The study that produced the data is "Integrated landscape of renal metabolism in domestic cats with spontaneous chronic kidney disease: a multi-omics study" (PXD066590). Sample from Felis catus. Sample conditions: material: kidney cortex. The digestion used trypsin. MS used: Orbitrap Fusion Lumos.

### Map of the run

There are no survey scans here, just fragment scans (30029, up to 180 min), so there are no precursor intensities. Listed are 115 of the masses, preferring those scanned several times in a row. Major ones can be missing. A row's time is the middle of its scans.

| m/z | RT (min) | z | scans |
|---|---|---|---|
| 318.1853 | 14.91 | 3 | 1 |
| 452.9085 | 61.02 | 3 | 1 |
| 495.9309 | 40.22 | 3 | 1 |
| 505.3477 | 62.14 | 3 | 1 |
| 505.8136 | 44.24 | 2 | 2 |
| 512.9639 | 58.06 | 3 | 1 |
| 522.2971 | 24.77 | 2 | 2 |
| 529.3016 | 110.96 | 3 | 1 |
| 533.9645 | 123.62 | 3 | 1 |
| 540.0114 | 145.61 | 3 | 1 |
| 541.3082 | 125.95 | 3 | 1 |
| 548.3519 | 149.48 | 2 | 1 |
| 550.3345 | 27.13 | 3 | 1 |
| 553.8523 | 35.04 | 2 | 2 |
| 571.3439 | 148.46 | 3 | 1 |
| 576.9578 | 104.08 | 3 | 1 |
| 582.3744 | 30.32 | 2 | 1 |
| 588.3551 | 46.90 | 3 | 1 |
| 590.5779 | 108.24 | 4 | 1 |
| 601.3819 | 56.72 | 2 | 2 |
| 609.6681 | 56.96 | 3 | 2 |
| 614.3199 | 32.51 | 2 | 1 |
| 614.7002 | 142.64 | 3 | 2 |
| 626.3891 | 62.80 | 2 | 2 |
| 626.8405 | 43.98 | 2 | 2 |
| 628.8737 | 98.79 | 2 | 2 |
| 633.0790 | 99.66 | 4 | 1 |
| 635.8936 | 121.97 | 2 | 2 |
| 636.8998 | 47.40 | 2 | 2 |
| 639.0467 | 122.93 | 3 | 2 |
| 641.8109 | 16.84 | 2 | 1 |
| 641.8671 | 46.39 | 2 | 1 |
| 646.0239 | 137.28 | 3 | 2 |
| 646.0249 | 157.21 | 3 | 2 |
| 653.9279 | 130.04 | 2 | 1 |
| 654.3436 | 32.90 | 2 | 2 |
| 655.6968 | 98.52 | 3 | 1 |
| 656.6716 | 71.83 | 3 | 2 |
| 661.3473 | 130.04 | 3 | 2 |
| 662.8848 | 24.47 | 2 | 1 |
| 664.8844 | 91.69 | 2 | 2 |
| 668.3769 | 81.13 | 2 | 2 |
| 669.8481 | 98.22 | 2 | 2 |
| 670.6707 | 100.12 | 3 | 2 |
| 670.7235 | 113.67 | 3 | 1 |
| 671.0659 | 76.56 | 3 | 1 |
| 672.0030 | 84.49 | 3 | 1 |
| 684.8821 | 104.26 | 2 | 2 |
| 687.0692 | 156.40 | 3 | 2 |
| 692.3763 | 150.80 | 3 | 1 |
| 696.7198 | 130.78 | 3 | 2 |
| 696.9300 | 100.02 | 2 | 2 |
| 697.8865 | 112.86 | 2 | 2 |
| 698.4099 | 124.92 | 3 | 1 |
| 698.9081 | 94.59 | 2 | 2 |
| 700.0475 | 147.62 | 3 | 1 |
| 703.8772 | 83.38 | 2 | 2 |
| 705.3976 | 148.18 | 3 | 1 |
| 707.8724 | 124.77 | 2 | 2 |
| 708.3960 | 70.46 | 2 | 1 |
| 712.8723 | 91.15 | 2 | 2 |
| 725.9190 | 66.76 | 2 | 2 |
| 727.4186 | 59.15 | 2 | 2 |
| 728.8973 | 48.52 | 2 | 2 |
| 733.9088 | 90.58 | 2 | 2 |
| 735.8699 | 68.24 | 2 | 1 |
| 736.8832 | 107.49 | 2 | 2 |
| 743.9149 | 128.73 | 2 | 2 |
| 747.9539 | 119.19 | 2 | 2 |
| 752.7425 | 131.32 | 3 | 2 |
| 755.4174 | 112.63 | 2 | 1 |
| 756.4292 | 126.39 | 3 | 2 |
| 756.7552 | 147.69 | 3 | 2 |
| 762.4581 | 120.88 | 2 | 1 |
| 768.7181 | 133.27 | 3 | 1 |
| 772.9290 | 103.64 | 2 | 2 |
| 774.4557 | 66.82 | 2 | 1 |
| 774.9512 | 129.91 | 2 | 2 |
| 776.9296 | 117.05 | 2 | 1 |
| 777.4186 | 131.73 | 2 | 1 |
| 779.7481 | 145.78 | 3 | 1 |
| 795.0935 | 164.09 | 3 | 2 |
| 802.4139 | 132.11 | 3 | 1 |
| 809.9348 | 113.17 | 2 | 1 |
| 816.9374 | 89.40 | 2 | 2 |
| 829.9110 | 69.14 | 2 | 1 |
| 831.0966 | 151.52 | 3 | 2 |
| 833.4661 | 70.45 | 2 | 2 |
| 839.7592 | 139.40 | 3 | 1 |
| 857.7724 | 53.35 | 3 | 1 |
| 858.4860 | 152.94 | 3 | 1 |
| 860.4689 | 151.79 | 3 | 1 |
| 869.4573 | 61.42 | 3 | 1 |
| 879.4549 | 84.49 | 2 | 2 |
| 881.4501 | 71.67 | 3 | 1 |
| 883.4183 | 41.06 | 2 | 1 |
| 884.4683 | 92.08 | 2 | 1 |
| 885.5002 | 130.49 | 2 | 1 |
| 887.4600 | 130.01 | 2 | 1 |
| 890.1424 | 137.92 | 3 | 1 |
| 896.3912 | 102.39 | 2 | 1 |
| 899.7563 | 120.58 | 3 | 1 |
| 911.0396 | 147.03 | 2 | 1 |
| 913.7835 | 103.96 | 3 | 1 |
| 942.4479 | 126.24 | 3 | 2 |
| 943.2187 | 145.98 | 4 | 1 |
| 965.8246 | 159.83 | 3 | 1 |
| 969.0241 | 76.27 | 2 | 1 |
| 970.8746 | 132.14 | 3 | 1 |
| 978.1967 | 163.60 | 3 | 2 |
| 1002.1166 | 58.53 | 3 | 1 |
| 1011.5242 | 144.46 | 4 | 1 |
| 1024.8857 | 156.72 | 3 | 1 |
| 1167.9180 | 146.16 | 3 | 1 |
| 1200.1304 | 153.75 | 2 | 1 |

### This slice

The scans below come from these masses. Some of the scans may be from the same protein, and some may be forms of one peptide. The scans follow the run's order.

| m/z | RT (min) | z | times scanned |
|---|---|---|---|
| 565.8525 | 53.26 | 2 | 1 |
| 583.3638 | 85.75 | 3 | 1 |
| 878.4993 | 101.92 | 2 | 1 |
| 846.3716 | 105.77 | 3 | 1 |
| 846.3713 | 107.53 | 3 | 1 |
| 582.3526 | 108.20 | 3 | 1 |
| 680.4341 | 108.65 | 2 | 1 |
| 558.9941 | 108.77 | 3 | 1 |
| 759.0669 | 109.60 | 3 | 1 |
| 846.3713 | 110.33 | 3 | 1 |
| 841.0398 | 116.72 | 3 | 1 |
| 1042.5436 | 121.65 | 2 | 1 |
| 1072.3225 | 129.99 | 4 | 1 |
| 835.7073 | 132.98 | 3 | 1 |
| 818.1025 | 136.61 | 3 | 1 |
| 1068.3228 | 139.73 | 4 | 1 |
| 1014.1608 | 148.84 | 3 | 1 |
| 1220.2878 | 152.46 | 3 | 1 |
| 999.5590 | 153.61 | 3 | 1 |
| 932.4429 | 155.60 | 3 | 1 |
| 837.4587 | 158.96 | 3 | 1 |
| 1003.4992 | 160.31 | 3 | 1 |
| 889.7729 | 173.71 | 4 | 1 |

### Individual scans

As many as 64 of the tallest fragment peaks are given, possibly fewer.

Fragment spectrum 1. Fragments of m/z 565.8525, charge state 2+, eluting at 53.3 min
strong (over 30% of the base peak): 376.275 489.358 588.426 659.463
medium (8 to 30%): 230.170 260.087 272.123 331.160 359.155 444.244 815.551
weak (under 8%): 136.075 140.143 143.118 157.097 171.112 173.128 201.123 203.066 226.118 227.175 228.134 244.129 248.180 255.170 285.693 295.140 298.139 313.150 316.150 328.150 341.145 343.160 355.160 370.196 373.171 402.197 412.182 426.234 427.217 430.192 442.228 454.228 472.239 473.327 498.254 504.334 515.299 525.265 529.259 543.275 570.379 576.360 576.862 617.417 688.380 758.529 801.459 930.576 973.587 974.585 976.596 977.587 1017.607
Best match: LSDGVAVLK[TMT6plex]
Posterior probability: 0.99
From: 60 kDa heat shock protein, mitochondrial (A0ABI7YC12)
Identified fragments: 143.118 -> VA-CO internal, 157.097 -> GV internal, 171.112 -> VA internal, 173.128 -> a2, 201.123 -> b2, 203.066 -> SD internal, 228.134 -> GVA internal, 230.170 -> intact tag, 260.087 -> SDG internal, 272.123 -> DGV internal, 298.139 -> b3-H2O, 316.150 -> b3, 343.160 -> DGVA internal, 355.160 -> b4-H2O, 359.155 -> SDGV internal, 373.171 -> b4, 376.275 -> y1, 444.244 -> a5, 454.228 -> b5-H2O, 472.239 -> b5, 489.358 -> y2, 525.265 -> b6-H2O, 543.275 -> b6, 588.426 -> y3, 659.463 -> y4, 758.529 -> y5, 815.551 -> y6, 930.576 -> y7, 1017.607 -> y8

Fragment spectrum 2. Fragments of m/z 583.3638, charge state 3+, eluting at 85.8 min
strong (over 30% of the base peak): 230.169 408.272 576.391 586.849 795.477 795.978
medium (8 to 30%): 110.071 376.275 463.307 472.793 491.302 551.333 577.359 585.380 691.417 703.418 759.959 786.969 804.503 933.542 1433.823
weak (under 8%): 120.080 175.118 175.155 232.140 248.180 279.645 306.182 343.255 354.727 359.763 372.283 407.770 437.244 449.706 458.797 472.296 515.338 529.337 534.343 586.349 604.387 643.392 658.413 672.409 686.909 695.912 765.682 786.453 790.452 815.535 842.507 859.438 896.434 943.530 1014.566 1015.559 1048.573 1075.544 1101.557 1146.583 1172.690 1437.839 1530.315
Best match: [TMT6plex]-LK[TMT6plex]DELDISK[TMT6plex]
Posterior probability: 0.99
From: B-cell receptor-associated protein (BCAP31, A0ABI7VTQ7)
Identified fragments: 230.169 -> intact tag, 343.255 -> b1, 376.275 -> y1, 408.272 -> b3^2, 463.307 -> y2, 472.793 -> b4^2, 529.337 -> b5^2, 576.391 -> y3, 577.359 -> p-H2O^3, 586.849 -> b6^2, 643.392 -> b7^2, 686.909 -> b8^2, 691.417 -> y4, 703.418 -> y8^2, 804.503 -> y5, 815.535 -> b3, 933.542 -> y6, 1048.573 -> y7, 1172.690 -> b6

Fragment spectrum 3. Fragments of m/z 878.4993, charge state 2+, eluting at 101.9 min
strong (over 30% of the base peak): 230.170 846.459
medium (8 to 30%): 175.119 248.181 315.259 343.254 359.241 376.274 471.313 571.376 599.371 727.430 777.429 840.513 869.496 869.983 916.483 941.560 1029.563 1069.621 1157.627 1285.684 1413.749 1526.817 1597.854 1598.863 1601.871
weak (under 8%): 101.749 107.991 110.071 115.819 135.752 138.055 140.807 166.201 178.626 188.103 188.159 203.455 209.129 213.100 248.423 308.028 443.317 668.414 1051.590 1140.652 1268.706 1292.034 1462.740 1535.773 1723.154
Best match: [TMT6plex]-LQQQLTQAQEALR
Posterior probability: 0.99
From: Transducin beta like 2 (TBL2, A0ABI8A5C6)
Identified fragments: 175.119 -> y1, 230.170 -> intact tag, 315.259 -> a1, 343.254 -> b1, 359.241 -> y3, 443.317 -> a2, 471.313 -> b2, 571.376 -> a3, 599.371 -> b3, 727.430 -> b4, 840.513 -> b5, 869.496 -> p-H2O^2, 869.983 -> p-NH3^2, 916.483 -> y8, 941.560 -> b6, 1029.563 -> y9, 1069.621 -> b7, 1140.652 -> b8, 1157.627 -> y10, 1268.706 -> b9, 1285.684 -> y11, 1413.749 -> y12

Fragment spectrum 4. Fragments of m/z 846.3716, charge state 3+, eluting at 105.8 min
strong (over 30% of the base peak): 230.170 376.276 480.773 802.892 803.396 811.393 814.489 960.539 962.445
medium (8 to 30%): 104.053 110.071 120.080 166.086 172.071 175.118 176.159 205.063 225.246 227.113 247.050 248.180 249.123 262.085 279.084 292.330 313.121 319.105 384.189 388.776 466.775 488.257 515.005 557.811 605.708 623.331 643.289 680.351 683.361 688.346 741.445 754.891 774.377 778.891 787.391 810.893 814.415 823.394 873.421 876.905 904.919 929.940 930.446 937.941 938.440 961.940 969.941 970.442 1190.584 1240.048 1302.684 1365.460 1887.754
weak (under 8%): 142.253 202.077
Best match: [TMT6plex]-EEK[TMT6plex]DPGMGGMGGM[Oxidation]GGGMGGGM[Oxidation]F
Posterior probability: 0.70
Runners-up: [TMT6plex]-EEK[TMT6plex]DPGMGGM[Oxidation]GGMGGGMGGGM[Oxidation]F (prob. 0.15); [TMT6plex]-EEK[TMT6plex]DPGMGGMGGM[Oxidation]GGGM[Oxidation]GGGMF (prob. 0.05)
The doubt is over which residue is modified.
From: 60 kDa heat shock protein, mitochondrial (A0ABI7YC12)
Identified fragments (first sequence): 104.053 -> imm. M, 120.080 -> imm. F, 166.086 -> y1, 172.071 -> GGG internal, 230.170 -> intact tag, 249.123 -> y2-CH4SO, 262.085 -> GGM[Oxidation] internal, 313.121 -> y2, 319.105 -> GGM[Oxidation]G internal, 480.773 -> b4^2, 488.257 -> b2, 557.811 -> b6^2, 623.331 -> b7^2, 680.351 -> b9^2, 774.377 -> b11^2, 802.892 -> b12^2, 803.396 -> b12^2 13C, 904.919 -> b14^2, 960.539 -> b4, 961.940 -> b16^2, 962.445 -> b16^2 13C, 1302.684 -> b8

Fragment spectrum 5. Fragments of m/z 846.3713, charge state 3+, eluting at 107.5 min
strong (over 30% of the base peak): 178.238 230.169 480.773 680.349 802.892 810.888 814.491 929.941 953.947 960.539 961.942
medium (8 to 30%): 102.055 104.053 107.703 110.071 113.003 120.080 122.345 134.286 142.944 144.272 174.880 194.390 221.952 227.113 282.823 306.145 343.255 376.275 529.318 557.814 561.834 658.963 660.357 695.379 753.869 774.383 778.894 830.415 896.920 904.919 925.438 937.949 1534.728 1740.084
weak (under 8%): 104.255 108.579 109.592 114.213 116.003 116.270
Best match: [TMT6plex]-EEK[TMT6plex]DPGMGGMGGMGGGM[Oxidation]GGGM[Oxidation]F
Posterior probability: 0.60
Runners-up: [TMT6plex]-EEK[TMT6plex]DPGMGGM[Oxidation]GGMGGGMGGGM[Oxidation]F (prob. 0.10); [TMT6plex]-EEK[TMT6plex]DPGMGGMGGM[Oxidation]GGGMGGGM[Oxidation]F (prob. 0.05); [TMT6plex]-EEK[TMT6plex]DPGMGGM[Oxidation]GGMGGGM[Oxidation]GGGMF (prob. 0.05); other (prob. 0.20)
The doubt is over which residue is modified.
From: 60 kDa heat shock protein, mitochondrial (A0ABI7YC12), if the peptide is right
Identified fragments (first sequence): 102.055 -> imm. E, 104.053 -> imm. M, 120.080 -> imm. F, 230.169 -> intact tag, 306.145 -> y3-CH4SO, 480.773 -> b4^2, 557.814 -> b6^2, 680.349 -> b9^2, 774.383 -> b11^2, 802.892 -> b12^2, 896.920 -> b14^2, 925.438 -> b15^2, 953.947 -> b16^2, 960.539 -> b4

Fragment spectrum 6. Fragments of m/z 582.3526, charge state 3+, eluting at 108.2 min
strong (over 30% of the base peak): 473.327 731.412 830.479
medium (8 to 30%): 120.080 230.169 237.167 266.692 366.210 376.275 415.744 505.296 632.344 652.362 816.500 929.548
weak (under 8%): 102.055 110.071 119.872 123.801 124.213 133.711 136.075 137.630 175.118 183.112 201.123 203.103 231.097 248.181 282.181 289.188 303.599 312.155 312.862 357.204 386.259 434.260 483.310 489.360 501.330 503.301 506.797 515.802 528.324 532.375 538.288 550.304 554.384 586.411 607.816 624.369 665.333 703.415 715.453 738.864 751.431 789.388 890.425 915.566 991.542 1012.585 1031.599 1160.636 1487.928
Best match: [TMT6plex]-TTAEVVVTEIPK[TMT6plex]
Posterior probability: 0.99
From: 60 kDa heat shock protein, mitochondrial (A0ABI7YC12)
Identified fragments: 102.055 -> imm. E, 183.112 -> VT-H2O internal, 201.123 -> VT internal, 203.103 -> TE-CO internal, 230.169 -> intact tag, 231.097 -> TE internal, 237.167 -> y2^2, 376.275 -> y1, 473.327 -> y2, 503.301 -> b3, 586.411 -> y3, 632.344 -> b4, 703.415 -> a5, 715.453 -> y4, 731.412 -> b5, 816.500 -> y5, 830.479 -> b6, 915.566 -> y6, 929.548 -> b7, 1012.585 -> b8-H2O

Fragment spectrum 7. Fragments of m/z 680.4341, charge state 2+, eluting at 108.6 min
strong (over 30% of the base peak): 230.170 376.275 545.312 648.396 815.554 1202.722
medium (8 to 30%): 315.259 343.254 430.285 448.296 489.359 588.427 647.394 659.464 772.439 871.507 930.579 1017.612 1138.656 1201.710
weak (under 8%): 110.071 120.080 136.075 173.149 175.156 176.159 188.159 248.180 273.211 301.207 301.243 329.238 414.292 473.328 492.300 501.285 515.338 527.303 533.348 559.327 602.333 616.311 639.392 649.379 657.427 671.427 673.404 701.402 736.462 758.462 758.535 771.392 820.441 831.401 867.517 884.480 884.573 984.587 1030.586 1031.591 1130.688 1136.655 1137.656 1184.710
Relative to scan 1, the neutral mass is about 229.16 Da heavier. The peaks in common include scan 1's y1, y2, y3, y4, y5, y6, y7 and y8. Moved by the same mass: scan 1's b2 to 430.285, b3 to 545.312, b4 to 602.333, b5 to 701.402, b6 to 772.439.
Best match: [TMT6plex]-LSDGVAVLK[TMT6plex]
Posterior probability: 0.99
From: 60 kDa heat shock protein, mitochondrial (A0ABI7YC12)
Identified fragments: 230.170 -> intact tag, 315.259 -> a1, 343.254 -> b1, 376.275 -> y1, 430.285 -> b2, 489.359 -> y2, 527.303 -> b3-H2O, 545.312 -> b3, 588.427 -> y3, 602.333 -> b4, 659.464 -> y4, 671.427 -> p-H2O^2, 673.404 -> a5, 701.402 -> b5, 758.535 -> y5, 772.439 -> b6, 815.554 -> y6, 871.507 -> b7, 930.579 -> y7, 984.587 -> b8, 1017.612 -> y8

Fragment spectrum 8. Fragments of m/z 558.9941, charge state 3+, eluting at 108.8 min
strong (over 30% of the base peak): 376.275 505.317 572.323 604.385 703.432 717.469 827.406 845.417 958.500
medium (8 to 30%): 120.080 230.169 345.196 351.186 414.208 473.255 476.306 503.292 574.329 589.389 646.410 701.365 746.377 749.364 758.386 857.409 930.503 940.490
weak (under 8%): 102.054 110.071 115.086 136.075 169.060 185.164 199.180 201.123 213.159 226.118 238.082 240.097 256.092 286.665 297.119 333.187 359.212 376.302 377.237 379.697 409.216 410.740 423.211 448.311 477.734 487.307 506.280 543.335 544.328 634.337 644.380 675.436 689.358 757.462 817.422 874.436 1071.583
Best match: [TMT6plex]-N[Deamidated]AGVEGSLIVEK[TMT6plex]
Posterior probability: 0.99
From: 60 kDa heat shock protein, mitochondrial (A0ABI7YC12)
Identified fragments: 102.054 -> imm. E, 185.164 -> IV-CO internal, 201.123 -> SL internal, 213.159 -> IV internal, 230.169 -> intact tag, 345.196 -> b1, 376.275 -> y1, 473.255 -> b3, 487.307 -> y2-H2O, 505.317 -> y2, 544.328 -> a4, 572.323 -> b4, 604.385 -> y3, 701.365 -> b5, 717.469 -> y4, 758.386 -> b6, 817.422 -> a7, 827.406 -> b7-H2O, 845.417 -> b7, 930.503 -> a8, 940.490 -> b8-H2O, 958.500 -> b8, 1071.583 -> b9

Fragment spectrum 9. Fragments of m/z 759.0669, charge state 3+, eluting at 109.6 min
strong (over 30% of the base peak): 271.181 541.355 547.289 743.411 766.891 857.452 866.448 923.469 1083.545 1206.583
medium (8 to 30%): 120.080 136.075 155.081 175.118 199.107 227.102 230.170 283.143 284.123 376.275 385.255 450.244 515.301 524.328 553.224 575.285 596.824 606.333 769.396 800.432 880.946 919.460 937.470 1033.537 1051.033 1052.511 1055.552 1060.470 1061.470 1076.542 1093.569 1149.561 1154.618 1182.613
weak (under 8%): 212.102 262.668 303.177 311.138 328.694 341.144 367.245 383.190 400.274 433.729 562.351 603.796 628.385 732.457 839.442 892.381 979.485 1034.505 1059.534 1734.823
Best match: [TMT6plex]-GLDLN[Deamidated]GGPEVPGGPEDPLRR
Posterior probability: 0.99
From: Anion exchange protein (SLC4A1, A0ABI7ZBZ1)
Identified fragments: 155.081 -> GP internal, 175.118 -> y1, 199.107 -> PE-CO internal, 212.102 -> GGP internal, 227.102 -> PE internal, 230.170 -> intact tag, 262.668 -> y4-NH3^2, 271.181 -> y4^2, 284.123 -> GPE internal, 328.694 -> y5^2, 341.144 -> GGPE internal, 367.245 -> PLR internal, 383.190 -> GPEV internal, 400.274 -> b2, 515.301 -> b3, 524.328 -> y4-NH3, 541.355 -> y4, 547.289 -> y10^2, 553.224 -> PGGPED internal, 596.824 -> y11^2, 628.385 -> b4, 743.411 -> b5, 766.891 -> y15^2, 800.432 -> b6, 839.442 -> b7-H2O, 857.452 -> b7, 880.946 -> y17^2, 937.470 -> b8-NH3, 979.485 -> y9-NH3, 1051.033 -> b19^2, 1055.552 -> a9, 1076.542 -> y10-NH3, 1083.545 -> b9, 1093.569 -> y10, 1154.618 -> a10, 1182.613 -> b10, 1734.823 -> b16

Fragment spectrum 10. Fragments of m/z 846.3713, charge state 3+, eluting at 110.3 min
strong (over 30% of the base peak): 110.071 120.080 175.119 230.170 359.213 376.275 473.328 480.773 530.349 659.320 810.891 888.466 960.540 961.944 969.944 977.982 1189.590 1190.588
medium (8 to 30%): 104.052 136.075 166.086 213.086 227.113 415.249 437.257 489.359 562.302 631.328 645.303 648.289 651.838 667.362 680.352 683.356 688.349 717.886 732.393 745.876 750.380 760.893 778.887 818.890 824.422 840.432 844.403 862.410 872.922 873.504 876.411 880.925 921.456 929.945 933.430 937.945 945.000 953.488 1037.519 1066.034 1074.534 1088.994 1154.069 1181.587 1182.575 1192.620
Best match: [TMT6plex]-EEK[TMT6plex]DPGM[Oxidation]GGMGGMGGGMGGGM[Oxidation]F
Posterior probability: 0.30
Runners-up: [TMT6plex]-EEK[TMT6plex]DPGM[Oxidation]GGMGGMGGGM[Oxidation]GGGMF (prob. 0.30); [TMT6plex]-EEK[TMT6plex]DPGMGGM[Oxidation]GGMGGGMGGGM[Oxidation]F (prob. 0.10); [TMT6plex]-EEK[TMT6plex]DPGMGGM[Oxidation]GGMGGGM[Oxidation]GGGMF (prob. 0.10); other (prob. 0.20)
The doubt is over which residue is modified.
From: 60 kDa heat shock protein, mitochondrial (A0ABI7YC12), if the peptide is right
Identified fragments (first sequence): 104.052 -> imm. M, 120.080 -> imm. F, 166.086 -> y1, 230.170 -> intact tag, 359.213 -> b1, 480.773 -> b4^2, 631.328 -> b7^2, 688.349 -> b9^2, 810.891 -> b12^2, 876.411 -> b13^2, 933.430 -> b15^2, 960.540 -> b4, 961.944 -> b16^2

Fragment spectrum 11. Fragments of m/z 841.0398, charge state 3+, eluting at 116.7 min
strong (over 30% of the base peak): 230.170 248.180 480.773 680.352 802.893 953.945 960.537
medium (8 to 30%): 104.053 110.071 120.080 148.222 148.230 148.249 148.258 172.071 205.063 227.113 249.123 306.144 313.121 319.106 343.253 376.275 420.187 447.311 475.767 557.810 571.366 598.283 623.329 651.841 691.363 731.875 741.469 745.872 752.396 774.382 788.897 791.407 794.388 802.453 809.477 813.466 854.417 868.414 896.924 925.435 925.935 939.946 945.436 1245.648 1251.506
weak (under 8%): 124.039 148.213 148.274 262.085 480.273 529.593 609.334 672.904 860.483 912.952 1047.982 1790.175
Best match: [TMT6plex]-EEK[TMT6plex]DPGMGGMGGMGGGMGGGM[Oxidation]F
Posterior probability: 0.98
From: 60 kDa heat shock protein, mitochondrial (A0ABI7YC12)
Identified fragments: 104.053 -> imm. M, 120.080 -> imm. F, 172.071 -> GGG internal, 205.063 -> GM[Oxidation] internal, 230.170 -> intact tag, 249.123 -> y2-CH4SO, 262.085 -> GGM[Oxidation] internal, 306.144 -> y3-CH4SO, 313.121 -> y2, 319.106 -> GGGM[Oxidation] internal, 420.187 -> y5-CH4SO, 480.773 -> b4^2, 557.810 -> b6^2, 623.329 -> b7^2, 651.841 -> b8^2, 680.352 -> b9^2, 745.872 -> b10^2, 774.382 -> b11^2, 802.893 -> b12^2, 868.414 -> b13^2, 896.924 -> b14^2, 925.435 -> b15^2, 925.935 -> b15^2 13C, 945.436 -> b16-NH3^2, 953.945 -> b16^2, 960.537 -> b4, 1047.982 -> b18^2, 1245.648 -> b7

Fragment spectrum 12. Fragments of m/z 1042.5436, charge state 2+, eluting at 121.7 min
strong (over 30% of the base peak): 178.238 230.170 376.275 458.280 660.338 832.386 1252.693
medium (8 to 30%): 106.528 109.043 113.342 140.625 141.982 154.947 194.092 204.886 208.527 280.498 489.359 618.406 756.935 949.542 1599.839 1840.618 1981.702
Best match: [TMT6plex]-IDSDGDGFVTTEELK[TMT6plex]
Posterior probability: 0.99
From: EF-hand domain-containing protein (RCN1, A0ABI7XJI8)
Identified fragments: 230.170 -> intact tag, 376.275 -> y1, 458.280 -> b2, 489.359 -> y2, 618.406 -> y3, 660.338 -> b4, 832.386 -> b6, 949.542 -> y6, 1252.693 -> y9

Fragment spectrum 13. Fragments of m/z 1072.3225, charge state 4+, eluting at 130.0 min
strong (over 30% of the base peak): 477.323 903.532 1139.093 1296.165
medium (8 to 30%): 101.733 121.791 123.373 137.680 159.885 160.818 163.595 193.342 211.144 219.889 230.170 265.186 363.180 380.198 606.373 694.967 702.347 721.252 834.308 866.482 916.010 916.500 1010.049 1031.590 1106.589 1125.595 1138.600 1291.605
Best match: [TMT6plex]-DLEDLGGM[Oxidation]K[TMT6plex]PTVVTSSGNPSEPLLSQQQPSLETK[TMT6plex]
Posterior probability: 0.60
Runners-up: other (prob. 0.40)
From: Anion exchange protein (SLC4A1, A0ABI7ZBZ1), if the peptide is right
Identified fragments: 230.170 -> intact tag, 477.323 -> y2, 606.373 -> y3, 702.347 -> b4, 903.532 -> y6, 1031.590 -> y7, 1138.600 -> b18^2, 1139.093 -> b18^2 13C

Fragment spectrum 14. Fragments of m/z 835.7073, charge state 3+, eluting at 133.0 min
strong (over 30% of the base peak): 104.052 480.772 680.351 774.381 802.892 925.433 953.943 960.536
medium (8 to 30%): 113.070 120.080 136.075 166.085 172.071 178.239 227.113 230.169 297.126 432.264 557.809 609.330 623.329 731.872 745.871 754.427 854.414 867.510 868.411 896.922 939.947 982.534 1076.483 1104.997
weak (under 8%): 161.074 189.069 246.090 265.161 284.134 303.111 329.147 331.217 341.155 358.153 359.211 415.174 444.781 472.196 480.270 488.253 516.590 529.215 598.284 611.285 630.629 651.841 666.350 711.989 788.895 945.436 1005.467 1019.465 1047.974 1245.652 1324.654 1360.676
Against scan 11, this peptide measures about 16.00 Da lighter. Recurring here: scan 11's b10^2, b11^2, b12^2, b13^2, b14^2, b15^2, b16^2 and b18^2. Shifted by that mass: that scan's y2 to 297.126.
Best match: [TMT6plex]-EEK[TMT6plex]DPGMGGMGGMGGGMGGGMF
Posterior probability: 0.99
From: 60 kDa heat shock protein, mitochondrial (A0ABI7YC12)
Identified fragments: 104.052 -> imm. M, 120.080 -> imm. F, 161.074 -> GM-CO internal, 166.085 -> y1, 172.071 -> GGG internal, 189.069 -> GM internal, 230.169 -> intact tag, 246.090 -> GMG internal, 297.126 -> y2, 303.111 -> GMGG internal, 331.217 -> a1, 359.211 -> b1, 480.772 -> b4^2, 488.253 -> b2, 557.809 -> b6^2, 623.329 -> b7^2, 651.841 -> b8^2, 680.351 -> b9^2, 745.871 -> b10^2, 774.381 -> b11^2, 802.892 -> b12^2, 868.411 -> b13^2, 896.922 -> b14^2, 925.433 -> b15^2, 945.436 -> b16-NH3^2, 953.943 -> b16^2, 960.536 -> b4, 1019.465 -> b17^2, 1047.974 -> b18^2, 1076.483 -> b19^2, 1104.997 -> b20^2, 1245.652 -> b7

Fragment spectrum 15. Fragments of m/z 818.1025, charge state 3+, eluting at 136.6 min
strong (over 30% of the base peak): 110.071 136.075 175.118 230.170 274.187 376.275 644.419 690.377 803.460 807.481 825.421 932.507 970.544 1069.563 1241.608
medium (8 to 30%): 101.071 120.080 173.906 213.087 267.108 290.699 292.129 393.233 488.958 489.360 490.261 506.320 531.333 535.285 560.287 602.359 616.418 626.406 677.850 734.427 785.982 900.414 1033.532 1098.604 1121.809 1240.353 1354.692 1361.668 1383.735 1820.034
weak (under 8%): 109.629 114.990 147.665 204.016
Best match: [TMT6plex]-ISTLYYQLGDHELSLSEVR
Posterior probability: 0.99
From: DnaJ homolog subfamily C member 3 (DNAJC3, A0ABI7Y6E4)
Identified fragments: 101.071 -> imm. Q, 110.071 -> imm. H, 136.075 -> imm. Y, 175.118 -> y1, 230.170 -> intact tag, 267.108 -> HE internal, 274.187 -> y2, 292.129 -> YQ internal, 393.233 -> y7-H2O^2, 490.261 -> y4, 531.333 -> b3, 535.285 -> y9^2, 616.418 -> a4, 626.406 -> b4-H2O, 644.419 -> b4, 677.850 -> y12^2, 690.377 -> y6, 803.460 -> y7, 807.481 -> b5, 825.421 -> b12^2, 932.507 -> y8, 970.544 -> b6, 1069.563 -> y9, 1098.604 -> b7, 1241.608 -> y11, 1354.692 -> y12, 1383.735 -> b10

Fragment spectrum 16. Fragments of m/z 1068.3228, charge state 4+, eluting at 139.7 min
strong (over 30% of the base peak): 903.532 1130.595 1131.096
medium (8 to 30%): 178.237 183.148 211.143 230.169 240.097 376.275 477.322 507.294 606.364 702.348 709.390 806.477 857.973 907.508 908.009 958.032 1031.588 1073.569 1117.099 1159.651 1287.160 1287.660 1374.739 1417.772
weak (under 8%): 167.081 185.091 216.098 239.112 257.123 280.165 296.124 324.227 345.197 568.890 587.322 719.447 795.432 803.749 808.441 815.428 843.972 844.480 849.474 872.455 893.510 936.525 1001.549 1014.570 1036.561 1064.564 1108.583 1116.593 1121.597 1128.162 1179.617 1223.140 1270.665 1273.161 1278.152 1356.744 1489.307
Best match: [TMT6plex]-DLEDLGGMK[TMT6plex]PTVVTSSGNPSEPLLSQQQPSLETK[TMT6plex]
Posterior probability: 0.99
From: Anion exchange protein (SLC4A1, A0ABI7ZBZ1)
Identified fragments: 167.081 -> PS-H2O internal, 183.148 -> PL-CO internal, 185.091 -> PS internal, 211.143 -> PL internal, 216.098 -> SQ internal, 230.169 -> intact tag, 257.123 -> QQ internal, 324.227 -> PLL internal, 345.197 -> b1, 376.275 -> y1, 477.322 -> y2, 507.294 -> y7-H2O^2, 587.322 -> b3, 606.364 -> y3, 702.348 -> b4, 709.390 -> b9^2, 719.447 -> y4, 806.477 -> y5, 808.441 -> b11^2, 815.428 -> b5, 857.973 -> b12^2, 872.455 -> b6, 903.532 -> y6, 907.508 -> b13^2, 908.009 -> b13^2 13C, 958.032 -> b14^2, 1001.549 -> b15^2, 1014.570 -> y7-NH3, 1031.588 -> y7, 1064.564 -> b17-H2O^2, 1073.569 -> b17^2, 1121.597 -> b18-H2O^2, 1130.595 -> b18^2, 1131.096 -> b18^2 13C, 1159.651 -> y8, 1278.152 -> b21-H2O^2, 1287.160 -> b21^2, 1287.660 -> b21^2 13C, 1374.739 -> y10, 1417.772 -> b9

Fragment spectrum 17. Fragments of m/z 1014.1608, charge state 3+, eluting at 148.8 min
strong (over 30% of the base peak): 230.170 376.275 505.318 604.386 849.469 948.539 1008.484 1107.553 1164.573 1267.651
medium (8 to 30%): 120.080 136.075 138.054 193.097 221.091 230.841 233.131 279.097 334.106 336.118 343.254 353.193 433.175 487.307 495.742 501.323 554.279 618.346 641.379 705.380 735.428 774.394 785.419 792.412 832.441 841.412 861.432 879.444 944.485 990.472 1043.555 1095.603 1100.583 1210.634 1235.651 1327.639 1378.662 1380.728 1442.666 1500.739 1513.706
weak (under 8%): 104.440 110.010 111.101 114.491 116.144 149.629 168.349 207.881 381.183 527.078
Best match: [TMT6plex]-IM[Oxidation]QSSSEVGYDAM[Oxidation]LGDFVNMVEK[TMT6plex]
Posterior probability: 0.99
From: 60 kDa heat shock protein, mitochondrial (A0ABI7YC12)
Identified fragments: 120.080 -> imm. F, 136.075 -> imm. Y, 193.097 -> GY-CO internal, 221.091 -> GY internal, 230.170 -> intact tag, 279.097 -> YD internal, 334.106 -> DAM[Oxidation] internal, 336.118 -> GYD internal, 343.254 -> b1, 376.275 -> y1, 433.175 -> M[Oxidation]LGD internal, 487.307 -> y2-H2O, 505.318 -> y2, 604.386 -> y3, 618.346 -> b3, 641.379 -> b4-CH4SO, 705.380 -> b4, 735.428 -> y4, 774.394 -> b5-H2O, 792.412 -> b5, 832.441 -> y5-NH3, 849.469 -> y5, 861.432 -> b6-H2O, 879.444 -> b6, 944.485 -> b7-CH4SO, 948.539 -> y6, 990.472 -> b7-H2O, 1008.484 -> b7, 1043.555 -> b8-CH4SO, 1095.603 -> y7, 1100.583 -> b9-CH4SO, 1107.553 -> b8, 1164.573 -> b9, 1210.634 -> y8, 1267.651 -> y9, 1327.639 -> b10, 1378.662 -> b11-CH4SO, 1380.728 -> y10, 1442.666 -> b11, 1513.706 -> b12

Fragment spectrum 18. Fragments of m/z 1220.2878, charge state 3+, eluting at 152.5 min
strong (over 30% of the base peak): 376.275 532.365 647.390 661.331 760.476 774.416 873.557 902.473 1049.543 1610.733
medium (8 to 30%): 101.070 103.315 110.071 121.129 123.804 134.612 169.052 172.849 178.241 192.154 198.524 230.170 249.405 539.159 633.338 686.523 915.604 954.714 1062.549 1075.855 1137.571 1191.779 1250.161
Best match: [TMT6plex]-GMGWIQFSSEEELQNALQQENHIIDGVK[TMT6plex]
Posterior probability: 0.90
From: SRA stem-loop interacting RNA binding protein (SLIRP, A0ABI7XXB9)
Identified fragments: 101.070 -> imm. Q, 110.071 -> imm. H, 230.170 -> intact tag, 376.275 -> y1, 532.365 -> y3, 633.338 -> a4, 647.390 -> y4, 661.331 -> b4, 760.476 -> y5, 774.416 -> b5, 873.557 -> y6, 902.473 -> b6, 1049.543 -> b7, 1610.733 -> b12

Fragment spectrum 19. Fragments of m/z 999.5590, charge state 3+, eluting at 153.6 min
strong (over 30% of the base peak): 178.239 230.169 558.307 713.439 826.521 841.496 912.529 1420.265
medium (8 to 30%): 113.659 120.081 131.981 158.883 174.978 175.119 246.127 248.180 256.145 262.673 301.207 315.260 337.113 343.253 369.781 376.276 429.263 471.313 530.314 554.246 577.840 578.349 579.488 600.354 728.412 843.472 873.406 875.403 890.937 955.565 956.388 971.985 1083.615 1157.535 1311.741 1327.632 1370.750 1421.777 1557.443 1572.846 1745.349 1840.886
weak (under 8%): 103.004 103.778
Best match: [TMT6plex]-IQEIIEQLDITTSEYEK[TMT6plex]EK[TMT6plex]
Posterior probability: 0.99
From: 60 kDa heat shock protein, mitochondrial (A0ABI7YC12)
Identified fragments: 230.169 -> intact tag, 315.260 -> a1, 343.253 -> b1, 376.276 -> y1, 471.313 -> b2, 577.840 -> y5^2, 600.354 -> b3, 713.439 -> b4, 826.521 -> b5, 843.472 -> y10^2, 955.565 -> b6, 1083.615 -> b7, 1311.741 -> b9, 1370.750 -> y7, 1572.846 -> y9

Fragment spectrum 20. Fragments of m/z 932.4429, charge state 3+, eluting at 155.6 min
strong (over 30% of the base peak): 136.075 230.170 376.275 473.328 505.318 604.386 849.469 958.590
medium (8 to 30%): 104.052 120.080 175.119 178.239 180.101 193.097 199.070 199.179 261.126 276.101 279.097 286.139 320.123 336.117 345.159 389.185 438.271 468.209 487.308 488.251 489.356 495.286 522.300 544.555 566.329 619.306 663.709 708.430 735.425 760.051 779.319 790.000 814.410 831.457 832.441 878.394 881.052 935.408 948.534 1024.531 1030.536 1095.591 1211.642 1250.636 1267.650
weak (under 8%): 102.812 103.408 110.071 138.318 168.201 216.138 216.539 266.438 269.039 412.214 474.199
Relative to scan 17, this peptide measures about 245.15 Da lighter. The peaks in common include scan 17's y1, y2, y3, y4, y5, y6 and y9.
Best match: IM[Oxidation]QSSSEVGYDAMLGDFVNMVEK[TMT6plex]
Posterior probability: 0.99
From: 60 kDa heat shock protein, mitochondrial (A0ABI7YC12)
Identified fragments: 104.052 -> imm. M, 120.080 -> imm. F, 136.075 -> imm. Y, 230.170 -> intact tag, 261.126 -> b2, 276.101 -> M[Oxidation]Q internal, 279.097 -> YD internal, 286.139 -> EVG internal, 320.123 -> GDF internal, 336.117 -> GYD internal, 345.159 -> VNM internal, 376.275 -> y1, 389.185 -> b3, 474.199 -> NMVE internal, 487.308 -> y2-H2O, 505.318 -> y2, 604.386 -> y3, 735.425 -> y4, 779.319 -> b7, 831.457 -> y5-H2O, 832.441 -> y5-NH3, 849.469 -> y5, 878.394 -> b8, 935.408 -> b9, 948.534 -> y6, 1250.636 -> y9-NH3, 1267.650 -> y9

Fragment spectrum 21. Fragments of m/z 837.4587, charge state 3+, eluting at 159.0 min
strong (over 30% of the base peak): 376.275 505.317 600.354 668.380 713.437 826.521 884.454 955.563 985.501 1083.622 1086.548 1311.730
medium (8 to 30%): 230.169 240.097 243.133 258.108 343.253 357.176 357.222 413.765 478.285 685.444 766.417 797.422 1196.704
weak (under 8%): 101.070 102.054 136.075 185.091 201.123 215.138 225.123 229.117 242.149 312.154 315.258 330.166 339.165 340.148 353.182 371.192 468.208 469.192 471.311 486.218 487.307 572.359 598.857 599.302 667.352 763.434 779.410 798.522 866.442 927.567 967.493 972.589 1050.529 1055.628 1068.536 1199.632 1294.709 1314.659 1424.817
Relative to scan 19, the neutral mass is about 486.30 Da lighter. The peaks in common include scan 19's b2, b3, b4, b5, b6, b7, b9 and y1. Shifted by that mass: scan 19's y7 to 884.454 (y5 here), y9 to 1086.548 (y7 here).
Best match: [TMT6plex]-IQEIIEQLDITTSEYEK[TMT6plex]
Posterior probability: 0.99
From: 60 kDa heat shock protein, mitochondrial (A0ABI7YC12)
Identified fragments: 101.070 -> imm. Q, 102.054 -> imm. E, 136.075 -> imm. Y, 201.123 -> LD-CO internal, 215.138 -> IT internal, 225.123 -> EI-H2O internal, 229.117 -> LD internal, 230.169 -> intact tag, 240.097 -> QE-H2O internal, 242.149 -> QL internal, 243.133 -> EI internal, 258.108 -> QE internal, 312.154 -> DIT-H2O internal, 315.258 -> a1, 330.166 -> DIT internal, 343.253 -> b1, 353.182 -> QEI-H2O internal, 357.176 -> QLD internal, 371.192 -> QEI internal, 376.275 -> y1, 471.311 -> b2, 486.218 -> EQLD internal, 487.307 -> y2-H2O, 505.317 -> y2, 572.359 -> a3, 600.354 -> b3, 668.380 -> y3, 685.444 -> a4, 713.437 -> b4, 779.410 -> y4-H2O, 797.422 -> y4, 798.522 -> a5, 826.521 -> b5, 866.442 -> y5-H2O, 884.454 -> y5, 927.567 -> a6, 955.563 -> b6, 967.493 -> y6-H2O, 985.501 -> y6, 1055.628 -> a7, 1068.536 -> y7-H2O, 1083.622 -> b7, 1086.548 -> y7, 1196.704 -> b8, 1199.632 -> y8, 1294.709 -> b9-NH3, 1311.730 -> b9, 1314.659 -> y9, 1424.817 -> b10

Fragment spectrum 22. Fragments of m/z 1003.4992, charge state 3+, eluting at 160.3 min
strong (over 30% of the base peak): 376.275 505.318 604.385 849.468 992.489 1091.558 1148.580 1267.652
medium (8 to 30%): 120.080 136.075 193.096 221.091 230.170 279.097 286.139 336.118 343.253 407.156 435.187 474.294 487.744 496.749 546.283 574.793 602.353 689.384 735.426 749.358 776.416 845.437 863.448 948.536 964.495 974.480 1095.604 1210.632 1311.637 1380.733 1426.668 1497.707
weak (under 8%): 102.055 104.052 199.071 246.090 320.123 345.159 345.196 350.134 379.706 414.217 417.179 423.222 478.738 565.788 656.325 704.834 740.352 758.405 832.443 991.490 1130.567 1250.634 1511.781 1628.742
Relative to scan 17, the neutral mass is about 31.98 Da lighter. The peaks in common include that scan's y3, y4, y5, y6, y7, y8, y9 and y10.
Best match: [TMT6plex]-IMQSSSEVGYDAMLGDFVNMVEK[TMT6plex]
Posterior probability: 0.99
From: 60 kDa heat shock protein, mitochondrial (A0ABI7YC12)
Identified fragments: 102.055 -> imm. E, 104.052 -> imm. M, 120.080 -> imm. F, 136.075 -> imm. Y, 193.096 -> GY-CO internal, 221.091 -> GY internal, 230.170 -> intact tag, 246.090 -> NM internal, 279.097 -> YD internal, 286.139 -> EVG internal, 320.123 -> GDF internal, 336.118 -> GYD internal, 343.253 -> b1, 345.159 -> VNM internal, 350.134 -> YDA internal, 376.275 -> y1, 407.156 -> GYDA internal, 417.179 -> MLGD internal, 435.187 -> VGYD internal, 474.294 -> b2, 505.318 -> y2, 602.353 -> b3, 604.385 -> y3, 689.384 -> b4, 735.426 -> y4, 758.405 -> b5-H2O, 776.416 -> b5, 832.443 -> y5-NH3, 845.437 -> b6-H2O, 849.468 -> y5, 863.448 -> b6, 948.536 -> y6, 964.495 -> a7, 974.480 -> b7-H2O, 992.489 -> b7, 1091.558 -> b8, 1095.604 -> y7, 1130.567 -> b9-H2O, 1148.580 -> b9, 1210.632 -> y8, 1250.634 -> y9-NH3, 1267.652 -> y9, 1311.637 -> b10, 1380.733 -> y10, 1426.668 -> b11, 1497.707 -> b12, 1511.781 -> y11, 1628.742 -> b13

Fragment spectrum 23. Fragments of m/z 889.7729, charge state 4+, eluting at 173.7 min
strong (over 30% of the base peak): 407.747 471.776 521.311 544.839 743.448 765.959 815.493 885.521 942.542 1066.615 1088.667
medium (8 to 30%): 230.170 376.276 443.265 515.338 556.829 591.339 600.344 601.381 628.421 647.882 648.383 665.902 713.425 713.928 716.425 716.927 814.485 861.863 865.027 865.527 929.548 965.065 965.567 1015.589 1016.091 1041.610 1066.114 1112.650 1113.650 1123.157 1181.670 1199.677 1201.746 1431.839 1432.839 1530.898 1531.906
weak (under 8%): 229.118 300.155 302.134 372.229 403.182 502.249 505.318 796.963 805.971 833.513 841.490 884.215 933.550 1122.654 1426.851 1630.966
Best match: [TMT6plex]-TALLDAAGVASLLTTAEVVVTEIPK[TMT6plex]EEK[TMT6plex]
Posterior probability: 0.99
From: 60 kDa heat shock protein, mitochondrial (A0ABI7YC12)
Identified fragments: 229.118 -> LD internal, 230.170 -> intact tag, 300.155 -> LDA internal, 302.134 -> TAE internal, 376.276 -> y1, 403.182 -> TTAE internal, 505.318 -> y2, 515.338 -> b3, 544.839 -> y5^2, 601.381 -> y6^2, 628.421 -> b4, 665.902 -> y7^2, 716.425 -> y8^2, 716.927 -> y8^2 13C, 743.448 -> b5, 765.959 -> y9^2, 814.485 -> b6, 815.493 -> y10^2, 865.027 -> y11^2, 865.527 -> y11^2 13C, 885.521 -> b7, 929.548 -> y12^2, 942.542 -> b8, 965.065 -> y13^2, 965.567 -> y13^2 13C, 1015.589 -> y14^2, 1016.091 -> y14^2 13C, 1041.610 -> b9, 1066.114 -> y15^2, 1066.615 -> y15^2 13C, 1088.667 -> y5, 1112.650 -> b10, 1113.650 -> y16-H2O^2, 1122.654 -> y16^2, 1181.670 -> b11-H2O, 1199.677 -> b11, 1201.746 -> y6, 1431.839 -> y8, 1432.839 -> y8 13C, 1530.898 -> y9, 1531.906 -> y9 13C

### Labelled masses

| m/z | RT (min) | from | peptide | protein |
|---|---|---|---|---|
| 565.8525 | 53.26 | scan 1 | LSDGVAVLK[TMT6plex] | 60 kDa heat shock protein, mitochondrial (A0ABI7YC12) |
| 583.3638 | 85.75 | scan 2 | [TMT6plex]-LK[TMT6plex]DELDISK[TMT6plex] | BCAP31 |
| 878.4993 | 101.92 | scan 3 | [TMT6plex]-LQQQLTQAQEALR | TBL2 |
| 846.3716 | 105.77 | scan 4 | [TMT6plex]-EEK[TMT6plex]DPGMGGMGGM[Oxidation]GGGMGGGM[Oxidation]F (site uncertain) | 60 kDa heat shock protein, mitochondrial (A0ABI7YC12) |
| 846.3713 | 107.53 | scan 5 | [TMT6plex]-EEK[TMT6plex]DPGMGGMGGMGGGM[Oxidation]GGGM[Oxidation]F (uncertain) | 60 kDa heat shock protein, mitochondrial (A0ABI7YC12), if the peptide is right |
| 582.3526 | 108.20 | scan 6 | [TMT6plex]-TTAEVVVTEIPK[TMT6plex] | 60 kDa heat shock protein, mitochondrial (A0ABI7YC12) |
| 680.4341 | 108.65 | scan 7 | [TMT6plex]-LSDGVAVLK[TMT6plex] | 60 kDa heat shock protein, mitochondrial (A0ABI7YC12) |
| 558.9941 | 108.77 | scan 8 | [TMT6plex]-N[Deamidated]AGVEGSLIVEK[TMT6plex] | 60 kDa heat shock protein, mitochondrial (A0ABI7YC12) |
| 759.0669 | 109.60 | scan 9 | [TMT6plex]-GLDLN[Deamidated]GGPEVPGGPEDPLRR | SLC4A1 |
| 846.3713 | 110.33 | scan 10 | [TMT6plex]-EEK[TMT6plex]DPGM[Oxidation]GGMGGMGGGMGGGM[Oxidation]F (only a guess) | 60 kDa heat shock protein, mitochondrial (A0ABI7YC12), if the peptide is right |
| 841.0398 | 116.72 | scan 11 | [TMT6plex]-EEK[TMT6plex]DPGMGGMGGMGGGMGGGM[Oxidation]F | 60 kDa heat shock protein, mitochondrial (A0ABI7YC12) |
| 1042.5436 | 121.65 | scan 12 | [TMT6plex]-IDSDGDGFVTTEELK[TMT6plex] | RCN1 |
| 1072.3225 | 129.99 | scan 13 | [TMT6plex]-DLEDLGGM[Oxidation]K[TMT6plex]PTVVTSSGNPSEPLLSQQQPSLETK[TMT6plex] (uncertain) | SLC4A1, if the peptide is right |
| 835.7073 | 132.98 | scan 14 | [TMT6plex]-EEK[TMT6plex]DPGMGGMGGMGGGMGGGMF | 60 kDa heat shock protein, mitochondrial (A0ABI7YC12) |
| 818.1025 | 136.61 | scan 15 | [TMT6plex]-ISTLYYQLGDHELSLSEVR | DNAJC3 |
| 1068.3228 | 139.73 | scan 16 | [TMT6plex]-DLEDLGGMK[TMT6plex]PTVVTSSGNPSEPLLSQQQPSLETK[TMT6plex] | SLC4A1 |
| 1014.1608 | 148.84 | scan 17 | [TMT6plex]-IM[Oxidation]QSSSEVGYDAM[Oxidation]LGDFVNMVEK[TMT6plex] | 60 kDa heat shock protein, mitochondrial (A0ABI7YC12) |
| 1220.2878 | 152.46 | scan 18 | [TMT6plex]-GMGWIQFSSEEELQNALQQENHIIDGVK[TMT6plex] | SLIRP |
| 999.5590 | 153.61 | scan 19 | [TMT6plex]-IQEIIEQLDITTSEYEK[TMT6plex]EK[TMT6plex] | 60 kDa heat shock protein, mitochondrial (A0ABI7YC12) |
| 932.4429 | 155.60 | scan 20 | IM[Oxidation]QSSSEVGYDAMLGDFVNMVEK[TMT6plex] | 60 kDa heat shock protein, mitochondrial (A0ABI7YC12) |
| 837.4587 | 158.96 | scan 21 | [TMT6plex]-IQEIIEQLDITTSEYEK[TMT6plex] | 60 kDa heat shock protein, mitochondrial (A0ABI7YC12) |
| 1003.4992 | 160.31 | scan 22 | [TMT6plex]-IMQSSSEVGYDAMLGDFVNMVEK[TMT6plex] | 60 kDa heat shock protein, mitochondrial (A0ABI7YC12) |
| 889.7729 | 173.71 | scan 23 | [TMT6plex]-TALLDAAGVASLLTTAEVVVTEIPK[TMT6plex]EEK[TMT6plex] | 60 kDa heat shock protein, mitochondrial (A0ABI7YC12) |

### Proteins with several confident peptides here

- Scans 1, 4, 6, 7, 8, 11, 14, 17, 19, 20, 21, 22 and 23: 8 peptides of 60 kDa heat shock protein, mitochondrial (A0ABI7YC12). These scans cover residues 361-379, 387-395, 472-506 and 517-563 of its 563 residues. Scans 5 and 10 may belong here too.
- Scans 9 and 16: 2 peptides of Anion exchange protein (SLC4A1, A0ABI7ZBZ1). These scans cover residues 202-235 and 403-422 of its 960 residues. Scan 13 may belong here too.